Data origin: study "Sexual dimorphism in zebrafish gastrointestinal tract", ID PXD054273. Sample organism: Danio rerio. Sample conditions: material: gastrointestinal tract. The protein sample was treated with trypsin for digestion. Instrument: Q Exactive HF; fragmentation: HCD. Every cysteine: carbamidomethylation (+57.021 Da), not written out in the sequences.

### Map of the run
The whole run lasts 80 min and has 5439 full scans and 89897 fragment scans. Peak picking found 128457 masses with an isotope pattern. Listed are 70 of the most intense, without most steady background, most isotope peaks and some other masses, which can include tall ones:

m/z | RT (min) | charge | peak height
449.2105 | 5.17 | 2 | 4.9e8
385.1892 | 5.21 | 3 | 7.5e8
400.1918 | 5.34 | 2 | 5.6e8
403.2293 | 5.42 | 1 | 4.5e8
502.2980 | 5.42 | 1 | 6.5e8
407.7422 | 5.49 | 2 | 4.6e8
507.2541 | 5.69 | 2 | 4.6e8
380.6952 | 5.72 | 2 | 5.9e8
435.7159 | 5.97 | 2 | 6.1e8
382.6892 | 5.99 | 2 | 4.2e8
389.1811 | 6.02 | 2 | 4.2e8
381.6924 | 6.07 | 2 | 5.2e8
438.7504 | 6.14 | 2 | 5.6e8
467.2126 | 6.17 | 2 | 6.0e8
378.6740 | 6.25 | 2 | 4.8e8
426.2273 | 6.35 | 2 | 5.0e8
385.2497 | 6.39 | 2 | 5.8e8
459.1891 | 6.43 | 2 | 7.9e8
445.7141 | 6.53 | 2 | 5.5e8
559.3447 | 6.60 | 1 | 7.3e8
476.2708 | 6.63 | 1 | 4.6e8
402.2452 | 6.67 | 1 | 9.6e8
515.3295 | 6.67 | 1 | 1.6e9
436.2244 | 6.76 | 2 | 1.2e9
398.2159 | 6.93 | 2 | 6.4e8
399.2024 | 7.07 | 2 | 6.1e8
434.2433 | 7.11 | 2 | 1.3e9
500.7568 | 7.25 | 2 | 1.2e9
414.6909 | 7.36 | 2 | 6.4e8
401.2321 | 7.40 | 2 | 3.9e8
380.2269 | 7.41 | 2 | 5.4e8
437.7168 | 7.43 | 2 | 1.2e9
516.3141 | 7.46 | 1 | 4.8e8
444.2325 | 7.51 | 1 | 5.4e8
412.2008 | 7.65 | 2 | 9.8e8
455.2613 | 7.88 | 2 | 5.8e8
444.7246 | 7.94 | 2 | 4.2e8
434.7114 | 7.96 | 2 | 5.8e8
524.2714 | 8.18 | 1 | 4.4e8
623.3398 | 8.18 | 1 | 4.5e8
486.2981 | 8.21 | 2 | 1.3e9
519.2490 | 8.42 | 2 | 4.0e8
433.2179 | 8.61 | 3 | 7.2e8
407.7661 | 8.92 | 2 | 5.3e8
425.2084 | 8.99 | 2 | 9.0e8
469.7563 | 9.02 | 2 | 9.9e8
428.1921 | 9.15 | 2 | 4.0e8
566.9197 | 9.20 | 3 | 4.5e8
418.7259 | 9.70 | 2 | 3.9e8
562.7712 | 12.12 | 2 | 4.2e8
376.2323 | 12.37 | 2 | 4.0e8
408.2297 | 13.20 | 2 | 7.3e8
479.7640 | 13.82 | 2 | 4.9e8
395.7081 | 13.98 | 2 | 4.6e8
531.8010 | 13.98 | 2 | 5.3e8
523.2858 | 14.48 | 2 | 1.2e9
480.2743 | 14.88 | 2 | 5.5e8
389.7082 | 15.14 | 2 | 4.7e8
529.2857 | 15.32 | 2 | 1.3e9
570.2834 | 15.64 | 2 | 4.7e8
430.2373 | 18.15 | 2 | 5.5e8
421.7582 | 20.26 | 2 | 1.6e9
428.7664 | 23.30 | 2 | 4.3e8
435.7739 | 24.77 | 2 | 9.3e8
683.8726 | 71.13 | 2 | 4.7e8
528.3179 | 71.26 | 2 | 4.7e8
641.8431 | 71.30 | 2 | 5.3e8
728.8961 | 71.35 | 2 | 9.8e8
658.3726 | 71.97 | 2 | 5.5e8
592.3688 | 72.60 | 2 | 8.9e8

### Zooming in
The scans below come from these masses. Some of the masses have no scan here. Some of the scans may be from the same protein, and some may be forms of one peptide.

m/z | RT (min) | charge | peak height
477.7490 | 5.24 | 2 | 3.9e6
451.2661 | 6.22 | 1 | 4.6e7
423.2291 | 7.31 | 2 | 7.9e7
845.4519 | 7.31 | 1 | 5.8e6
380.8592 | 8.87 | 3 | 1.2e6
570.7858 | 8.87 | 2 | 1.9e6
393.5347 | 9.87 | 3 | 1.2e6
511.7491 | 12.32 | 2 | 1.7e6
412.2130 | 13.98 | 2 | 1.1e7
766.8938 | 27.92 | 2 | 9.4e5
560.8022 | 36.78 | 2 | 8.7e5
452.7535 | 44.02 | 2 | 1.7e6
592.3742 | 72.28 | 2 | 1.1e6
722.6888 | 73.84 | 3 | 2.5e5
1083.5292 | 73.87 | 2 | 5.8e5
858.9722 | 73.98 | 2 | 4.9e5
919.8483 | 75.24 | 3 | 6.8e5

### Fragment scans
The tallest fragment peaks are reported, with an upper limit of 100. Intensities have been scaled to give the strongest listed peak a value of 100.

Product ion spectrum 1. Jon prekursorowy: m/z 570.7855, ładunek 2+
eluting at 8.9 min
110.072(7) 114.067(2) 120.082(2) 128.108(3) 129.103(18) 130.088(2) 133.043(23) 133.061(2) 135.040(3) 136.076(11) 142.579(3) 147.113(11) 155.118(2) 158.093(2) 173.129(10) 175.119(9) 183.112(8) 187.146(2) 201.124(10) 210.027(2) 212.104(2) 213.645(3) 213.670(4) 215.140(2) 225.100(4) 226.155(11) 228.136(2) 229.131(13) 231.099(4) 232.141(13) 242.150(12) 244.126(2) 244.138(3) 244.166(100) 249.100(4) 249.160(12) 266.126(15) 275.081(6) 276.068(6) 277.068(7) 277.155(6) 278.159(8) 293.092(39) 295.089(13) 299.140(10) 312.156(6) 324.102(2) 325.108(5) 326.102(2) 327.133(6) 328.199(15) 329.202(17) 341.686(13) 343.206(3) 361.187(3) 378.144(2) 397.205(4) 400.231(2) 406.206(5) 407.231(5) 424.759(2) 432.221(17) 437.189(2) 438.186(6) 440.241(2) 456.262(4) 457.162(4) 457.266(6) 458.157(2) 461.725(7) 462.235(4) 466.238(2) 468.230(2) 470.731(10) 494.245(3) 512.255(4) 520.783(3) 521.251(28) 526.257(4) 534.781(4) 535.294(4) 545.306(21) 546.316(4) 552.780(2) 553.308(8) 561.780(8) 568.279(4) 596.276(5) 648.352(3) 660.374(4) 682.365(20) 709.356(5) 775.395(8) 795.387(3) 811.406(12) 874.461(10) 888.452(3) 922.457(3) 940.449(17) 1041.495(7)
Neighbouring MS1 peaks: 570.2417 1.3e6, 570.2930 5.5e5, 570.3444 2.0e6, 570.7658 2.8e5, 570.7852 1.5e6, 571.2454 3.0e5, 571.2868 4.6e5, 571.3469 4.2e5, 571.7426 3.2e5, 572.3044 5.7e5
Sequences that fit:
#1 VTEEHLAEGR, confident, 99%
From: Malic enzyme (me3, A4QPA0)
Annotation: 110.072 imm. H; 158.093 y1-17; 173.129 a2; 175.119 y1; 183.112 b2-18; 201.124 b2; 232.141 y2; 312.156 b3-18; 341.686 y6(2+); 361.187 y3; 397.205 y7-18(2+); 406.206 y7(2+); 432.221 y4; 461.725 y8-18(2+); 470.731 y8(2+); 512.255 y9-18(2+); 521.251 y9(2+); 545.306 y5; 561.780 p-18(2+); 596.276 b5; 682.365 y6; 709.356 b6; 811.406 y7; 940.449 y8; 1041.495 y9

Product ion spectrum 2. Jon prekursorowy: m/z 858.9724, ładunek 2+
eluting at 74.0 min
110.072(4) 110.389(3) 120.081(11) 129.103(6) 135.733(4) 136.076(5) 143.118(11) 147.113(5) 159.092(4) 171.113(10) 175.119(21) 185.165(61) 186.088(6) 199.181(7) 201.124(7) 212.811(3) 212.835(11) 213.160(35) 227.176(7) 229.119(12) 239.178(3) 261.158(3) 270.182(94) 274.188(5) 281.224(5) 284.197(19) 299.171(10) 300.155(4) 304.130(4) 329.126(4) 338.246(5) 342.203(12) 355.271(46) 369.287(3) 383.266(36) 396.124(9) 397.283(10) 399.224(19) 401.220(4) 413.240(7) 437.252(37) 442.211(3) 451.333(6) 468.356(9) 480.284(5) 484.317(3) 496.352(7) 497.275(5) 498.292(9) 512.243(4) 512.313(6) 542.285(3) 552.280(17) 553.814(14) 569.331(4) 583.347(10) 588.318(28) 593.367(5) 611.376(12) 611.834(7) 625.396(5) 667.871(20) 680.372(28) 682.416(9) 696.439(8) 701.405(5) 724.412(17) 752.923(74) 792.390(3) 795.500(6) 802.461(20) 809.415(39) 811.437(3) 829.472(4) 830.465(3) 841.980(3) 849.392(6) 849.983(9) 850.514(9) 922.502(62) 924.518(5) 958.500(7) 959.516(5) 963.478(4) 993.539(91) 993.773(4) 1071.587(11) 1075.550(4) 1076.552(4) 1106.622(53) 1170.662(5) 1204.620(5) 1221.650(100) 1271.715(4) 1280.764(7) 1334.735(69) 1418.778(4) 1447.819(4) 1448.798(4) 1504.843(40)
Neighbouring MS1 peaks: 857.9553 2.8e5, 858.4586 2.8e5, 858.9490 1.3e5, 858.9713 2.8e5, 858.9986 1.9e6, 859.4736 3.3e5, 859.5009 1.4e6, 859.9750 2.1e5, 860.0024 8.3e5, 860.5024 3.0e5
Sequences that fit:
#1 ILGLGDLGGYGMGIPVGK, tentative, 50%
From: Malic enzyme (me3, A4QPA0), if the peptide is right
Annotation: 129.103 y1-18; 136.076 imm. Y; 147.113 y1; 199.181 a2; 227.176 b2; 284.197 b3; 369.287 a4; 397.283 b4; 569.331 b6; 682.416 b7; 701.405 y7; 959.516 b10
Likely interfering peptide: LVGLLDLALEKDYVR (2+, m/z 859.00): 175.119 y1; 213.160 b2; 270.182 b3; 274.188 y2; 383.266 b4; 437.252 y3; 496.352 b5; 552.280 y4; 611.376 b6; 680.372 y5; 795.500 b8; 809.415 y6; 922.502 y7; 993.539 y8; 1106.622 y9; 1221.650 y10; 1334.735 y11; 1447.819 y12; 1504.843 y13

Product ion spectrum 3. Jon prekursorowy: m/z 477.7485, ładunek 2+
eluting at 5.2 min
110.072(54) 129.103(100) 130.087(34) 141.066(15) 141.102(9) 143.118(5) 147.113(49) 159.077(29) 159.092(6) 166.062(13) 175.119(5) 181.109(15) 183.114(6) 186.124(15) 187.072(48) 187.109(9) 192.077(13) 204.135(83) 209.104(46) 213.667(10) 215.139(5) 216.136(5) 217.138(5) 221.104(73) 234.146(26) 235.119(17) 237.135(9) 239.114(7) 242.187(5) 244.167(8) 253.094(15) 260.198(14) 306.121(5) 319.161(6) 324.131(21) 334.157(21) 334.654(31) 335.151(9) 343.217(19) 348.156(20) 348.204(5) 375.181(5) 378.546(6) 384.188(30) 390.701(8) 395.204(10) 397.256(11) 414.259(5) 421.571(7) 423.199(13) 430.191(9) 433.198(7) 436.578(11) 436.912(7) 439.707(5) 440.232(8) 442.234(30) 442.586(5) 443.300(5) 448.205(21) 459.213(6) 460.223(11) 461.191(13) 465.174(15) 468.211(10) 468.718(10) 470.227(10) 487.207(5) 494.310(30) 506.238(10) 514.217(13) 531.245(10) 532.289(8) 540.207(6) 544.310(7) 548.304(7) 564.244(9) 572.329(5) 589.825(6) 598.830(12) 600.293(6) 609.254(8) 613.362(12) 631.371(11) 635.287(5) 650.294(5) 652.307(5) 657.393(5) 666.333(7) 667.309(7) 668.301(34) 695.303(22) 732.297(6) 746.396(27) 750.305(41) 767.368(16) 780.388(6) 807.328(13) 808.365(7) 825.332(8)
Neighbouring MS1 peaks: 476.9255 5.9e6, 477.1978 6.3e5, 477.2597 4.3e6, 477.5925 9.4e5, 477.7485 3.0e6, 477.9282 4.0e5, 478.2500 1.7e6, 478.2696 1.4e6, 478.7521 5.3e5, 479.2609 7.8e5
Sequences that fit:
#1 AHDHPHIK, confident, 99%
From: Malic enzyme (me3, A4QPA0)
Annotation: 110.072 imm. H; 129.103 y1-18; 130.087 y1-17; 147.113 y1; 181.109 a2; 209.104 b2; 242.187 y2-18; 260.198 y2; 306.121 b3-18; 324.131 b3; 348.156 b6(2+); 348.204 int PHI; 397.256 y3; 433.198 a4; 442.234 y7(2+); 461.191 b4; 487.207 int HDHP; 494.310 y4; 631.371 y5; 667.309 a6; 695.303 b6; 746.396 y6

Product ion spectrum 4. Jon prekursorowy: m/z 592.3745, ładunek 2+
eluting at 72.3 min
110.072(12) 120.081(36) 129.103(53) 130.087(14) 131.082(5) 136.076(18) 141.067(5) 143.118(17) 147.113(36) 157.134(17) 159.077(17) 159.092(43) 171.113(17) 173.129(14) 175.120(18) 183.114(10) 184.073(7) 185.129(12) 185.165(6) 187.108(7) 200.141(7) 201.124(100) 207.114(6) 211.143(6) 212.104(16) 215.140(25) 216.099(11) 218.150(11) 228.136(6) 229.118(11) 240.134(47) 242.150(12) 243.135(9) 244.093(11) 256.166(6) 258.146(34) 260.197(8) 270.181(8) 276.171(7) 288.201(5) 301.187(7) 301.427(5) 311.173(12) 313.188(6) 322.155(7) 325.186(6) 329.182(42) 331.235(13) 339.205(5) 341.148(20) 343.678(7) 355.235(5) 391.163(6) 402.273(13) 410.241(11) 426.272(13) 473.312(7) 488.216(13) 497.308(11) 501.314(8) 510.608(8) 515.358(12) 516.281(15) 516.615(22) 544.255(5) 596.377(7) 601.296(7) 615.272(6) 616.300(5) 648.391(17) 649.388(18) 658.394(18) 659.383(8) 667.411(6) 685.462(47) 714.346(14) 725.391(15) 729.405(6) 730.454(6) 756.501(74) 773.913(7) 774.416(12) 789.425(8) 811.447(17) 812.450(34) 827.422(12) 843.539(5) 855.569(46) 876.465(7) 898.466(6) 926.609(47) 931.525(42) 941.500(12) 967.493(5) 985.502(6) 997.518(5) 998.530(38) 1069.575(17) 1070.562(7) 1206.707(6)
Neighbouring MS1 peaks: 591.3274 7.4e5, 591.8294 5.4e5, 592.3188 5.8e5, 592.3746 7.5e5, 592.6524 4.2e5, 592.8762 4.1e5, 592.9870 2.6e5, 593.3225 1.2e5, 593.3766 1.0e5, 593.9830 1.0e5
Sequences that fit:
#1 ASVAVAGILAALK, confident, 99%
From: Malic enzyme (me3, A4QPA0)
Annotation: 129.103 y1-18; 130.087 y1-17; 131.082 a2; 141.067 b2-18; 147.113 y1; 159.077 b2; 228.136 int VAG; 240.134 b3-18; 242.150 int AVA; 256.166 int LAA; 258.146 b3; 260.197 y2; 270.181 int VAV; 301.187 a4; 311.173 b4-18; 329.182 b4; 331.235 y3; 355.235 int AGIL; 402.273 y4; 410.241 b5-18; 515.358 y5; 685.462 y7; 756.501 y8; 855.569 y9; 926.609 y10

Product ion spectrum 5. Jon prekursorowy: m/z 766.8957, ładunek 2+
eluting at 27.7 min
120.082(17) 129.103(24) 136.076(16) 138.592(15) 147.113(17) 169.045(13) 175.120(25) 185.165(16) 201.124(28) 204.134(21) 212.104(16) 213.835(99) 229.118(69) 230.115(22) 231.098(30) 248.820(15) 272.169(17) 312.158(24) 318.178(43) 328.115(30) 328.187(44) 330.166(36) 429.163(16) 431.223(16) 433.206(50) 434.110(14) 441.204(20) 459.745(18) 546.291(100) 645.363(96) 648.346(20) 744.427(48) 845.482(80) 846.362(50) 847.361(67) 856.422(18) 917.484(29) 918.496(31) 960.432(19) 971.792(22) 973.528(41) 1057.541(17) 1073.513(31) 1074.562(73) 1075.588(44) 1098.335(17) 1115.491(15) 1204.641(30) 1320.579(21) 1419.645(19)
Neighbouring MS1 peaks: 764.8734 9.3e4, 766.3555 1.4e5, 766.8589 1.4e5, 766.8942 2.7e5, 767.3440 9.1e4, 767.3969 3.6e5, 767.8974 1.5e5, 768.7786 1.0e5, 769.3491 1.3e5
Sequences that fit:
#1 IDTETQTVVLDNGK, confident, 99%
From: Ferroptosis suppressor protein 1 (aifm2, E7FFC4)
Annotation: 129.103 y1-18; 147.113 y1; 201.124 a2; 204.134 y2; 212.104 int TQ-18; 229.118 b2; 230.115 int TQ; 231.098 int TE; 312.158 b3-18; 318.178 y3; 328.187 int VLD; 330.166 b3; 433.206 y4; 441.204 b4-18; 546.291 y5; 645.363 y6; 744.427 y7; 845.482 y8; 973.528 y9; 1057.541 y10-17

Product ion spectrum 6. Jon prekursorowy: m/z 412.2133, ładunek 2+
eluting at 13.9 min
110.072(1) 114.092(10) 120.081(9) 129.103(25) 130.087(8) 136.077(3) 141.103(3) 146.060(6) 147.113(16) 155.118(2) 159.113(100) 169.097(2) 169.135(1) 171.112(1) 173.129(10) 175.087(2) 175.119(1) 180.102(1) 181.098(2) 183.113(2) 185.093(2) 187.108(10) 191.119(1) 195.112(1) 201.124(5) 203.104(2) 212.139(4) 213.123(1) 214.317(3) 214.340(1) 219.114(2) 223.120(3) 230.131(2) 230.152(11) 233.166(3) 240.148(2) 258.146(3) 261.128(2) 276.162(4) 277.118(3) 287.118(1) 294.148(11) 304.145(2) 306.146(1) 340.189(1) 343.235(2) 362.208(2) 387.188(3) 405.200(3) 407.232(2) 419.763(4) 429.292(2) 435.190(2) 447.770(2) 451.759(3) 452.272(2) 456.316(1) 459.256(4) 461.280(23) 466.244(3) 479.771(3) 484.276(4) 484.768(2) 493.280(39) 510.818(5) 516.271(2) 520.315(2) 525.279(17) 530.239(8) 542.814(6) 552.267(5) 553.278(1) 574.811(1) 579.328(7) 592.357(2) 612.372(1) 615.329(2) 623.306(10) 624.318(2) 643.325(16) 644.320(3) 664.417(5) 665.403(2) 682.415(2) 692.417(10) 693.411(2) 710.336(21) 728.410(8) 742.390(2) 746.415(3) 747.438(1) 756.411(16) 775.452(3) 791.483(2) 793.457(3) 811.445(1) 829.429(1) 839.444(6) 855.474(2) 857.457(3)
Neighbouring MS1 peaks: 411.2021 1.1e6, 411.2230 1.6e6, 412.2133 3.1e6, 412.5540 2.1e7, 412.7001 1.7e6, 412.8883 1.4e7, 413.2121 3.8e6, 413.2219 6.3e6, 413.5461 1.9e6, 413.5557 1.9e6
Sequences that fit:
#1 LSAFEEK, confident, 98%
From: Malate dehydrogenase (mdh2, Q7T334)
Annotation: 120.081 imm. F; 129.103 y1-18; 130.087 y1-17; 147.113 y1; 173.129 a2; 183.113 b2-18; 201.124 b2; 258.146 y2-18; 387.188 y3-18; 405.200 y3; 552.267 y4; 623.306 y5; 710.336 y6

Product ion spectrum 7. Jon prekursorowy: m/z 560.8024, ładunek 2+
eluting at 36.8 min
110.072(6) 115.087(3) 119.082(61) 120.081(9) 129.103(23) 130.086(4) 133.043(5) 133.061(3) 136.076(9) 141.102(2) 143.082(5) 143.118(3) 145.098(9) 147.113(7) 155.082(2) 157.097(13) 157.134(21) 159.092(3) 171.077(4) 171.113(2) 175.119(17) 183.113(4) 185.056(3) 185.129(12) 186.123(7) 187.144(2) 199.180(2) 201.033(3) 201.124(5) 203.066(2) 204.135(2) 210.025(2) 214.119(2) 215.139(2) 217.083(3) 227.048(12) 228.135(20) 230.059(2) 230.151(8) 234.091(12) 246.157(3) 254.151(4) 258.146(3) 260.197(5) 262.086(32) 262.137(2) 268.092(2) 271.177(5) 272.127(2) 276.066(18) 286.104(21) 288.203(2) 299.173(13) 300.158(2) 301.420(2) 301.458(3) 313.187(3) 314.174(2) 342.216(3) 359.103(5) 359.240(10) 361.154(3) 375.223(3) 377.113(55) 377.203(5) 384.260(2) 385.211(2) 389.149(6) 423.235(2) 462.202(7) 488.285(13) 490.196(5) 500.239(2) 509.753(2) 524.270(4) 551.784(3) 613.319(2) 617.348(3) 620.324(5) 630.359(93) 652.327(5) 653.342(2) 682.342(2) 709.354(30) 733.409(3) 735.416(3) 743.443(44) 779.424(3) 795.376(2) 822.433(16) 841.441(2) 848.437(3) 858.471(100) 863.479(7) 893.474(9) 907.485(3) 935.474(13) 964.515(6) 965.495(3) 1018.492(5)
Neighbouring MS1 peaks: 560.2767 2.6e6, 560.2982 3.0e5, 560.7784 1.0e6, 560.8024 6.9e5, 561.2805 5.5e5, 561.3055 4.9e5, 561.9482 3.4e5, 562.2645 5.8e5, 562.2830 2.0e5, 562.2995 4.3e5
Sequences that fit:
#1 GVAAIGGAFTEK, confident, 99%
From: Malic enzyme (me3, A4QPA0)
Annotation: 120.081 imm. F; 129.103 a2; 130.086 y1-17; 147.113 y1; 157.097 b2; 228.135 b3; 258.146 y2-18; 271.177 a4; 299.173 b4; 377.203 y3; 524.270 y4; 652.327 y6; 709.354 y7; 822.433 y8; 893.474 y9; 964.515 y10

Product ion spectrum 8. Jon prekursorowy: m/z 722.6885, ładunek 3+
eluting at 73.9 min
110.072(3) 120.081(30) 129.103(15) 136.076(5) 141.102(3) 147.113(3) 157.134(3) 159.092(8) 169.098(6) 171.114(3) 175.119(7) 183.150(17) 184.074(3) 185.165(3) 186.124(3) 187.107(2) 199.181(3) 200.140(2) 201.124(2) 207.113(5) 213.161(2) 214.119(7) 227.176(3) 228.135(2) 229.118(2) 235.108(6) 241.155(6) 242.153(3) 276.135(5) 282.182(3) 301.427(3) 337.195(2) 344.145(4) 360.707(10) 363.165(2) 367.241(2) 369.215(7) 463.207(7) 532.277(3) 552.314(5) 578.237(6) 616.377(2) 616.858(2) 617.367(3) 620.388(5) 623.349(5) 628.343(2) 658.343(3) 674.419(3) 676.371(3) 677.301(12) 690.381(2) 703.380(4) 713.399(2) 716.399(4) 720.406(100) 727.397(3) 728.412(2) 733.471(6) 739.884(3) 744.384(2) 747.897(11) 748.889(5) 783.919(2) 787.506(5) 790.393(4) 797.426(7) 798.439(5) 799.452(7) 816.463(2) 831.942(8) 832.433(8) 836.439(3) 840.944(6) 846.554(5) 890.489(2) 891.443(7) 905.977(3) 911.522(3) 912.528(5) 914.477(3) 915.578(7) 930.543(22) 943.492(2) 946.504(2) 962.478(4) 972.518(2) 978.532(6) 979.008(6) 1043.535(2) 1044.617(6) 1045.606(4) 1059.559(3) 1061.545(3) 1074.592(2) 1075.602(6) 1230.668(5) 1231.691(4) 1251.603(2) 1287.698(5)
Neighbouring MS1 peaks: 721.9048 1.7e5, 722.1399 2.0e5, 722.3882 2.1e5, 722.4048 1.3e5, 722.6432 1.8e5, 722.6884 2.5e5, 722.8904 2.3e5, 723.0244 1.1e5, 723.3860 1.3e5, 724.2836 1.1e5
Sequences that fit:
#1 DDLFNTNATIVATLVDGCAR, fairly confident, 90%
From: Malate dehydrogenase (mdh2, Q7T334)
Annotation: 120.081 imm. F; 175.119 y1; 344.145 b3; 463.207 y4; 578.237 y5; 677.301 y6; 790.393 y7; 891.443 y8; 962.478 y9; 1043.535 y10-18; 1061.545 y10
Likely interfering peptide: KAHGILLLNSNAM(+15.99)DVSFQPIPALTYR (4+, m/z 722.14): 200.140 b2; 552.314 y4; 620.388 b6; 623.349 y5; 720.406 y6; 733.471 b7; 846.554 b8; 930.543 y8

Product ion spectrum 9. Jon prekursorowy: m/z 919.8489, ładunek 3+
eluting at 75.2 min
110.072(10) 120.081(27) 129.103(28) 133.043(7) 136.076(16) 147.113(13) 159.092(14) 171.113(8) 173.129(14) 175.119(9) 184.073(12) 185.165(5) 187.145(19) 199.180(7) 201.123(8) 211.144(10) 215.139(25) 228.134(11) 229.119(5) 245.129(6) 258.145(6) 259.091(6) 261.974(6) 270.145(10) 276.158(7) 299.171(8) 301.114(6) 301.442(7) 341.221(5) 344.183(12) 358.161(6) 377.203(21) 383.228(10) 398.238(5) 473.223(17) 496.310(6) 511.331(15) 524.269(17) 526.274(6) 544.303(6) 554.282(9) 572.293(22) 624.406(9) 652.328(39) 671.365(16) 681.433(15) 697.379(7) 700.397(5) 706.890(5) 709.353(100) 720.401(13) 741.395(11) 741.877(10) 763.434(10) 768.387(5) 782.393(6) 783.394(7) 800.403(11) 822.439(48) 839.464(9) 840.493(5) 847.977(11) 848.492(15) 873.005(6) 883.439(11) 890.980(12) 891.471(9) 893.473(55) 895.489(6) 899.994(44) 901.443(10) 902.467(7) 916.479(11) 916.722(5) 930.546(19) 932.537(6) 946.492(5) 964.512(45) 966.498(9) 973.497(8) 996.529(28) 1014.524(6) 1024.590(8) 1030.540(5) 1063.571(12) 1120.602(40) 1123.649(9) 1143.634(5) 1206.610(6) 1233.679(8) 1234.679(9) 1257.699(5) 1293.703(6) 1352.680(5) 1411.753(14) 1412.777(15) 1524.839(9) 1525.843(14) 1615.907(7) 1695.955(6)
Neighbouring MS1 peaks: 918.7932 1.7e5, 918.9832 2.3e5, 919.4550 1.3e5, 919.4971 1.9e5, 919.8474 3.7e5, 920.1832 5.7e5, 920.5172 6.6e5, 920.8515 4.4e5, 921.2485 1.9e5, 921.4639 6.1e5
Compared with scan 7, this peptide measures about 1636.93 Da heavier. Recurring here: scan 7's y1, y3, y4, y6, y7, y8, y9 and y10.
Sequences that fit:
#1 TLEEVVETIKPTAIIGVAAIGGAFTEK, confident, 99%
From: Malic enzyme (me3, A4QPA0)
Annotation: 120.081 imm. F; 129.103 y1-18; 147.113 y1; 171.113 int IG; 187.145 a2; 201.123 int EV-28; 215.139 b2; 228.134 int GVA; 229.119 int EV; 258.145 y2-18; 259.091 int EE; 270.145 int PTA; 276.158 y2; 299.171 int GVAA; 341.221 int IGVA; 344.183 b3; 358.161 int EEV; 377.203 y3; 383.228 int PTAI; 398.238 int KPTA; 473.223 b4; 496.310 int PTAII; 524.269 y4; 554.282 b5-18; 572.293 b5; 652.328 y6; 671.365 b6; 697.379 b13-18(2+); 700.397 y15-18(2+); 709.353 y7; 782.393 b7-18; 800.403 b7; 822.439 y8; 839.464 b16-17(2+); 847.977 b16(2+); 883.439 b8-18; 893.473 y9; 901.443 b8; 946.492 y10-18; 964.512 y10; 996.529 b9-18; 1014.524 b9; 1063.571 y11; 1120.602 y12; 1233.679 y13; 1234.679 y13+i; 1411.753 b13; 1524.839 b14; 1525.843 b14+i; 1615.907 y17

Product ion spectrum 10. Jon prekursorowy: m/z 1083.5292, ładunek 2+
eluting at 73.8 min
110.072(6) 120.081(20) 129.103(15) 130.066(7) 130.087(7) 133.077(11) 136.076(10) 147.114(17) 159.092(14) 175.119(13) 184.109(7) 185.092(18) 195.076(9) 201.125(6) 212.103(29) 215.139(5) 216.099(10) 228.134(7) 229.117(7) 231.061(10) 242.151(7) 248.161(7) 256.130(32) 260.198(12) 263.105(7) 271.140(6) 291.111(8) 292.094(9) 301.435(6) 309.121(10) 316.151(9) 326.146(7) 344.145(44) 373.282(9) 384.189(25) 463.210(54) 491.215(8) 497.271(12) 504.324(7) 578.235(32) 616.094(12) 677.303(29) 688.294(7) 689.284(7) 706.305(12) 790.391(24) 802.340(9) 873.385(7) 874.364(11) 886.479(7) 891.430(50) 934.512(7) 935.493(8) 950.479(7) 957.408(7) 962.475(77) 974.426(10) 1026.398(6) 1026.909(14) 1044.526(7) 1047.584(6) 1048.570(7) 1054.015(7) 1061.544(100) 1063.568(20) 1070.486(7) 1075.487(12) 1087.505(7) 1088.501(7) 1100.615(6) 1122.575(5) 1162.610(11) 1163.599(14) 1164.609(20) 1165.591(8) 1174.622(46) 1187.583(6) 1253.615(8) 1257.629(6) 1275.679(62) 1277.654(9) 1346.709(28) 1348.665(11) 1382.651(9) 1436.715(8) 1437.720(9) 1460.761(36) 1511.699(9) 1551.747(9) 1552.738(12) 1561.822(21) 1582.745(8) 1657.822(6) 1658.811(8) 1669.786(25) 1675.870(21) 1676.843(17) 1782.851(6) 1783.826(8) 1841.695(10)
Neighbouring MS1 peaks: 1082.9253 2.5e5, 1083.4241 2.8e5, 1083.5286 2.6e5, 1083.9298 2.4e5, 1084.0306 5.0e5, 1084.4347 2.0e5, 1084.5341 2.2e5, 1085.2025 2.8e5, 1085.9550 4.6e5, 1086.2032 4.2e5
Same neutral mass as scan 8, at another charge and at about the same time. The peaks in common include scan 8's y1, y4, y5, y6, y7, y8, y9 and y10.
Sequences that fit:
#1 DDLFNTNATIVATLVDGCAR, confident, 99%
From: Malate dehydrogenase (mdh2, Q7T334)
Annotation: 120.081 imm. F; 175.119 y1; 201.125 int DL-28; 215.139 int TI; 216.099 int NT; 229.117 int DL; 231.061 b2; 316.151 a3; 344.145 b3; 463.210 y4; 491.215 b4; 578.235 y5; 677.303 y6; 688.294 b6-18; 689.284 b6-17; 706.305 b6; 790.391 y7; 802.340 b7-18; 873.385 b8-18; 874.364 b8-17; 891.430 y8; 962.475 y9; 974.426 b9-18; 1044.526 y10-17; 1061.544 y10; 1087.505 b10-18; 1088.501 b10-17; 1174.622 y11; 1257.629 b12-18; 1275.679 y12; 1346.709 y13; 1460.761 y14; 1561.822 y15; 1657.822 y16-18; 1658.811 y16-17; 1675.870 y16

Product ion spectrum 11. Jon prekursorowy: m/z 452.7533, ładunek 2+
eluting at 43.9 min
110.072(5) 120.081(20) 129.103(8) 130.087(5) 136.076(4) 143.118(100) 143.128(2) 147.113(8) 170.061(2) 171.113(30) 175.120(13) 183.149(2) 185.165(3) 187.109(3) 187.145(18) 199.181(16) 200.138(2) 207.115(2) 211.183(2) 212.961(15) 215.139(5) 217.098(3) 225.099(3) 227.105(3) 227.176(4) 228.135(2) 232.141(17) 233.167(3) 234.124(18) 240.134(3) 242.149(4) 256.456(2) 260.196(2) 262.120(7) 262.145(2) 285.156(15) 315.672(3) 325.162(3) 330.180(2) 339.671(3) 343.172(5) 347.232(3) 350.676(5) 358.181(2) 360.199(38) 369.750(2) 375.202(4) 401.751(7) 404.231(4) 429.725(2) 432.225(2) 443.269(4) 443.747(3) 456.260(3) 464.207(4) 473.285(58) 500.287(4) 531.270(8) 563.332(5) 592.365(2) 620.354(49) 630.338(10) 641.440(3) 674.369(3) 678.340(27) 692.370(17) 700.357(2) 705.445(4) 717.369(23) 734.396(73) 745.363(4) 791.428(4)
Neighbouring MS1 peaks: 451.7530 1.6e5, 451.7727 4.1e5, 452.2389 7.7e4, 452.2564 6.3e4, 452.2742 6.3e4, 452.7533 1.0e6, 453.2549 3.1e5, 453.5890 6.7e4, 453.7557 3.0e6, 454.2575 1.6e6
Sequences that fit:
#1 GLNFLQGR, confident, 99%
From: Ferroptosis suppressor protein 1 (aifm2, E7FFC4)
Annotation: 120.081 imm. F; 143.118 a2; 171.113 b2; 175.120 y1; 200.138 int LN-28; 228.135 int LN; 232.141 y2; 234.124 int NF-28; 242.149 int LQ; 262.120 int NF; 285.156 b3; 343.172 y3-17; 360.199 y3; 375.202 int LNF; 404.231 a4; 432.225 b4; 443.747 p-18(2+); 456.260 y4-17; 473.285 y4; 620.354 y5; 717.369 y6-17; 734.396 y6

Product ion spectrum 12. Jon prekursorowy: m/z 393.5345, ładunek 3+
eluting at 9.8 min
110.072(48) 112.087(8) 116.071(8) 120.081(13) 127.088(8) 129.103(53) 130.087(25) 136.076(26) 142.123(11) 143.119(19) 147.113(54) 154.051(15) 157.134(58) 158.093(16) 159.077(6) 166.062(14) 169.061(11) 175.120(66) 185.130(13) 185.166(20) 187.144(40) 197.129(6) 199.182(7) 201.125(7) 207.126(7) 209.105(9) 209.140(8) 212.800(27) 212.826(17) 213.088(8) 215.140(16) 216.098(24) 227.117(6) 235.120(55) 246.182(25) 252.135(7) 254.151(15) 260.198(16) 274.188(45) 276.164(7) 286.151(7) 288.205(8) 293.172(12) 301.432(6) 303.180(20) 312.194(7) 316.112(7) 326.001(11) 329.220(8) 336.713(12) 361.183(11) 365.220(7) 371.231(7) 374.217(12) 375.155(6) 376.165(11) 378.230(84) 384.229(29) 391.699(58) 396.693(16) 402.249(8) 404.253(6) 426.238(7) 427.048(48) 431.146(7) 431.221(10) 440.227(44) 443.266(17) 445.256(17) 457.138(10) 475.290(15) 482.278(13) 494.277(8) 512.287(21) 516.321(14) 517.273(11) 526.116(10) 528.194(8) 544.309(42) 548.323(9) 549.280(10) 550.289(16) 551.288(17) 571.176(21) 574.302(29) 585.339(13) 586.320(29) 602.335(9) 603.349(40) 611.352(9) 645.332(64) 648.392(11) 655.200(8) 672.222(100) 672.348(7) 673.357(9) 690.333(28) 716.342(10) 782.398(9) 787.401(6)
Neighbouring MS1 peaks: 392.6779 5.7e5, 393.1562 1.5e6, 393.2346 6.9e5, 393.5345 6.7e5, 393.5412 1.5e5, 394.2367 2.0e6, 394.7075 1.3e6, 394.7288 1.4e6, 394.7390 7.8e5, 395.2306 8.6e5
Sequences that fit:
#1 EGIPHAEAAQR, confident, 99%
From: Malic enzyme (me3, A4QPA0)
Annotation: 110.072 imm. H; 112.087 imm. R-17; 158.093 y1-17; 159.077 a2; 169.061 b2-18; 175.120 y1; 286.151 y2-17; 303.180 y2; 374.217 y3; 391.699 y7(2+); 431.221 y8-18(2+); 440.227 y8(2+); 445.256 y4; 574.302 y5; 645.332 y6; 716.342 b7-18; 782.398 y7

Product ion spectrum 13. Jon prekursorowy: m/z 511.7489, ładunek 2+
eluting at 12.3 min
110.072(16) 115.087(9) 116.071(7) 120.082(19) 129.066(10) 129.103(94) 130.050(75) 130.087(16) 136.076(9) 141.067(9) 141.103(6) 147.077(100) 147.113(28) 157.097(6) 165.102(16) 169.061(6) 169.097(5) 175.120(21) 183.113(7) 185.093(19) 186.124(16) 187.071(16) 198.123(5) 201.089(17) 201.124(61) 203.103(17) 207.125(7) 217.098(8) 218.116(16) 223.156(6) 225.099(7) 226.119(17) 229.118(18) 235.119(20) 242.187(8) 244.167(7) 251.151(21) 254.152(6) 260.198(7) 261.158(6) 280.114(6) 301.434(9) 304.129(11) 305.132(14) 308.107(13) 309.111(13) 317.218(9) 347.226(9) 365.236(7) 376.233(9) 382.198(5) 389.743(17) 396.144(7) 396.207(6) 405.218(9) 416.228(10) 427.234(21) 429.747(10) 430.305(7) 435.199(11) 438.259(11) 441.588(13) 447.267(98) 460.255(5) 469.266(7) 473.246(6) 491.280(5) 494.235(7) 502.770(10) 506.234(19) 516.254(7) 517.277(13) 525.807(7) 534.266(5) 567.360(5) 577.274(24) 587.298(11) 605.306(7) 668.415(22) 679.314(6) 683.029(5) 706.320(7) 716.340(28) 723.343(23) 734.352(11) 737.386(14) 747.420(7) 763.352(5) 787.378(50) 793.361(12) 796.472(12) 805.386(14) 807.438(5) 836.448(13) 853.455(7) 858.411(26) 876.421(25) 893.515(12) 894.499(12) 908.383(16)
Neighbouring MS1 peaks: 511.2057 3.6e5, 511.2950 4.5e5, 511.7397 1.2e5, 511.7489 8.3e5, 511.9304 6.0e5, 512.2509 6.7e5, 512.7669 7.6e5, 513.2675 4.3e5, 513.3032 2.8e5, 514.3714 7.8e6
Sequences that fit:
#1 EGIPHAEAAQ, confident, 99%
From: Malic enzyme (me3, A4QPA0)
Annotation: 110.072 imm. H; 129.066 y1-18; 130.050 y1-17; 147.077 y1; 169.061 b2-18; 187.071 b2; 201.089 y2-17; 218.116 y2; 305.132 y6-17(2+); 435.199 int PHAE; 506.234 int PHAEA; 516.254 b5-18; 534.266 b5; 577.274 int PHAEAA; 587.298 b6-18; 605.306 b6; 706.320 y7-17; 716.340 b7-18; 723.343 y7; 734.352 b7; 787.378 b8-18; 805.386 b8; 858.411 b9-18; 876.421 b9

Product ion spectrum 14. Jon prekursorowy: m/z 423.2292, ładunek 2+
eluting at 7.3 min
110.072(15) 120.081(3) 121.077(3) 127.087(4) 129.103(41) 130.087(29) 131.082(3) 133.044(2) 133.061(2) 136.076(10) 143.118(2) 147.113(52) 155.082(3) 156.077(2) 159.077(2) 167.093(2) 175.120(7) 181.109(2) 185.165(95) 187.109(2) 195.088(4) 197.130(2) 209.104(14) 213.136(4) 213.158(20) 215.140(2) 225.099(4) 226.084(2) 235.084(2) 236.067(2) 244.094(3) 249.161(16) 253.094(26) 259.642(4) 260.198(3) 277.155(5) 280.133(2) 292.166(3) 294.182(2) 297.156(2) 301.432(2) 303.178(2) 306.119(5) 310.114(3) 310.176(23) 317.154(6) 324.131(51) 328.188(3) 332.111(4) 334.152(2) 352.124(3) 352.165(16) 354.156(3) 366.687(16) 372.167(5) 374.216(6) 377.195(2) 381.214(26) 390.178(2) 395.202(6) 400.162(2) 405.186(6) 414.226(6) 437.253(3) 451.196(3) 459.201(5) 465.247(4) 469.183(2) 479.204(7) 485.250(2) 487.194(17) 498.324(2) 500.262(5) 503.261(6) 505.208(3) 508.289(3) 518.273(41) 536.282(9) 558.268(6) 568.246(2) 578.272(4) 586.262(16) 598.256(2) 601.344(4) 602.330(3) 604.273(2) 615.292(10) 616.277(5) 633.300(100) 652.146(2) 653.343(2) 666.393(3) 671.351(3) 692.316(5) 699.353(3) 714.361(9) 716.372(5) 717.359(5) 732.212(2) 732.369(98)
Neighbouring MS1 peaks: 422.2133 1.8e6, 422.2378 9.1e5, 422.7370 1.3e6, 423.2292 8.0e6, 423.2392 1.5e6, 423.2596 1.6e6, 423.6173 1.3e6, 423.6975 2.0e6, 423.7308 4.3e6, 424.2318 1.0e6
Sequences that fit:
#1 IVDHAYK, fairly confident, 95%
#2 LVDHAYK, doubtful, 5%
From: Malic enzyme (me3, A4QPA0)
Annotation (top candidate): 110.072 imm. H; 129.103 y1-18; 130.087 y1-17; 136.076 imm. Y; 147.113 y1; 181.109 int HA-28; 185.165 a2; 209.104 int HA; 213.158 b2; 225.099 int DH-28; 253.094 int DH; 259.642 y4(2+); 292.166 y2-18; 310.176 y2; 317.154 y5(2+); 324.131 int DHA; 328.188 b3; 352.165 int VDH; 366.687 y6(2+); 372.167 int HAY; 381.214 y3; 414.226 p-18(2+); 437.253 a4; 465.247 b4; 487.194 int DHAY; 500.262 y4-18; 508.289 a5; 518.273 y4; 536.282 b5; 615.292 y5-18; 616.277 y5-17; 633.300 y5; 671.351 a6; 699.353 b6; 714.361 y6-18; 732.369 y6

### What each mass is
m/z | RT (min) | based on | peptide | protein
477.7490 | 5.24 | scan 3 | AHDHPHIK | me3
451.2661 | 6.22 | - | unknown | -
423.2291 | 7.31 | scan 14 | IVDHAYK | me3
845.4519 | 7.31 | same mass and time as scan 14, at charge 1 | IVDHAYK | me3
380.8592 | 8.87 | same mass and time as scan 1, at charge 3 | VTEEHLAEGR | me3
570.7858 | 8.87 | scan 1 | VTEEHLAEGR | me3
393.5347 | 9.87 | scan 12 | EGIPHAEAAQR | me3
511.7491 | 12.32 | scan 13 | EGIPHAEAAQ | me3
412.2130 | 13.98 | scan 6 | LSAFEEK | mdh2
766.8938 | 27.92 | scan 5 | IDTETQTVVLDNGK | aifm2
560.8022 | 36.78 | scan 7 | GVAAIGGAFTEK | me3
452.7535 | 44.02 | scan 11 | GLNFLQGR | aifm2
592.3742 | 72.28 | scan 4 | ASVAVAGILAALK | me3
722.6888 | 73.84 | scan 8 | DDLFNTNATIVATLVDGCAR | mdh2
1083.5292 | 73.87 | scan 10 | DDLFNTNATIVATLVDGCAR | mdh2
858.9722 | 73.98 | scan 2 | ILGLGDLGGYGMGIPVGK (only a guess) | me3, if the peptide is right
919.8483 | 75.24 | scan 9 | TLEEVVETIKPTAIIGVAAIGGAFTEK | me3

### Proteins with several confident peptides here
- Scans 1, 3, 4, 7, 9, 12, 13 and 14: 8 peptides of Malic enzyme (me3, A4QPA0). These scans cover residues 308-320, 354-364, 389-423, 523-532 and 551-557 of its 603 residues. Scan 2 may belong here too.
- Scans 5 and 11: 2 peptides of Ferroptosis suppressor protein 1 (aifm2, E7FFC4). These scans cover residues 73-80 and 84-97 of its 373 residues.
- Scans 6, 8 and 10: 2 peptides of Malate dehydrogenase (mdh2, Q7T334). These scans cover residues 110-129 and 307-313 of its 337 residues.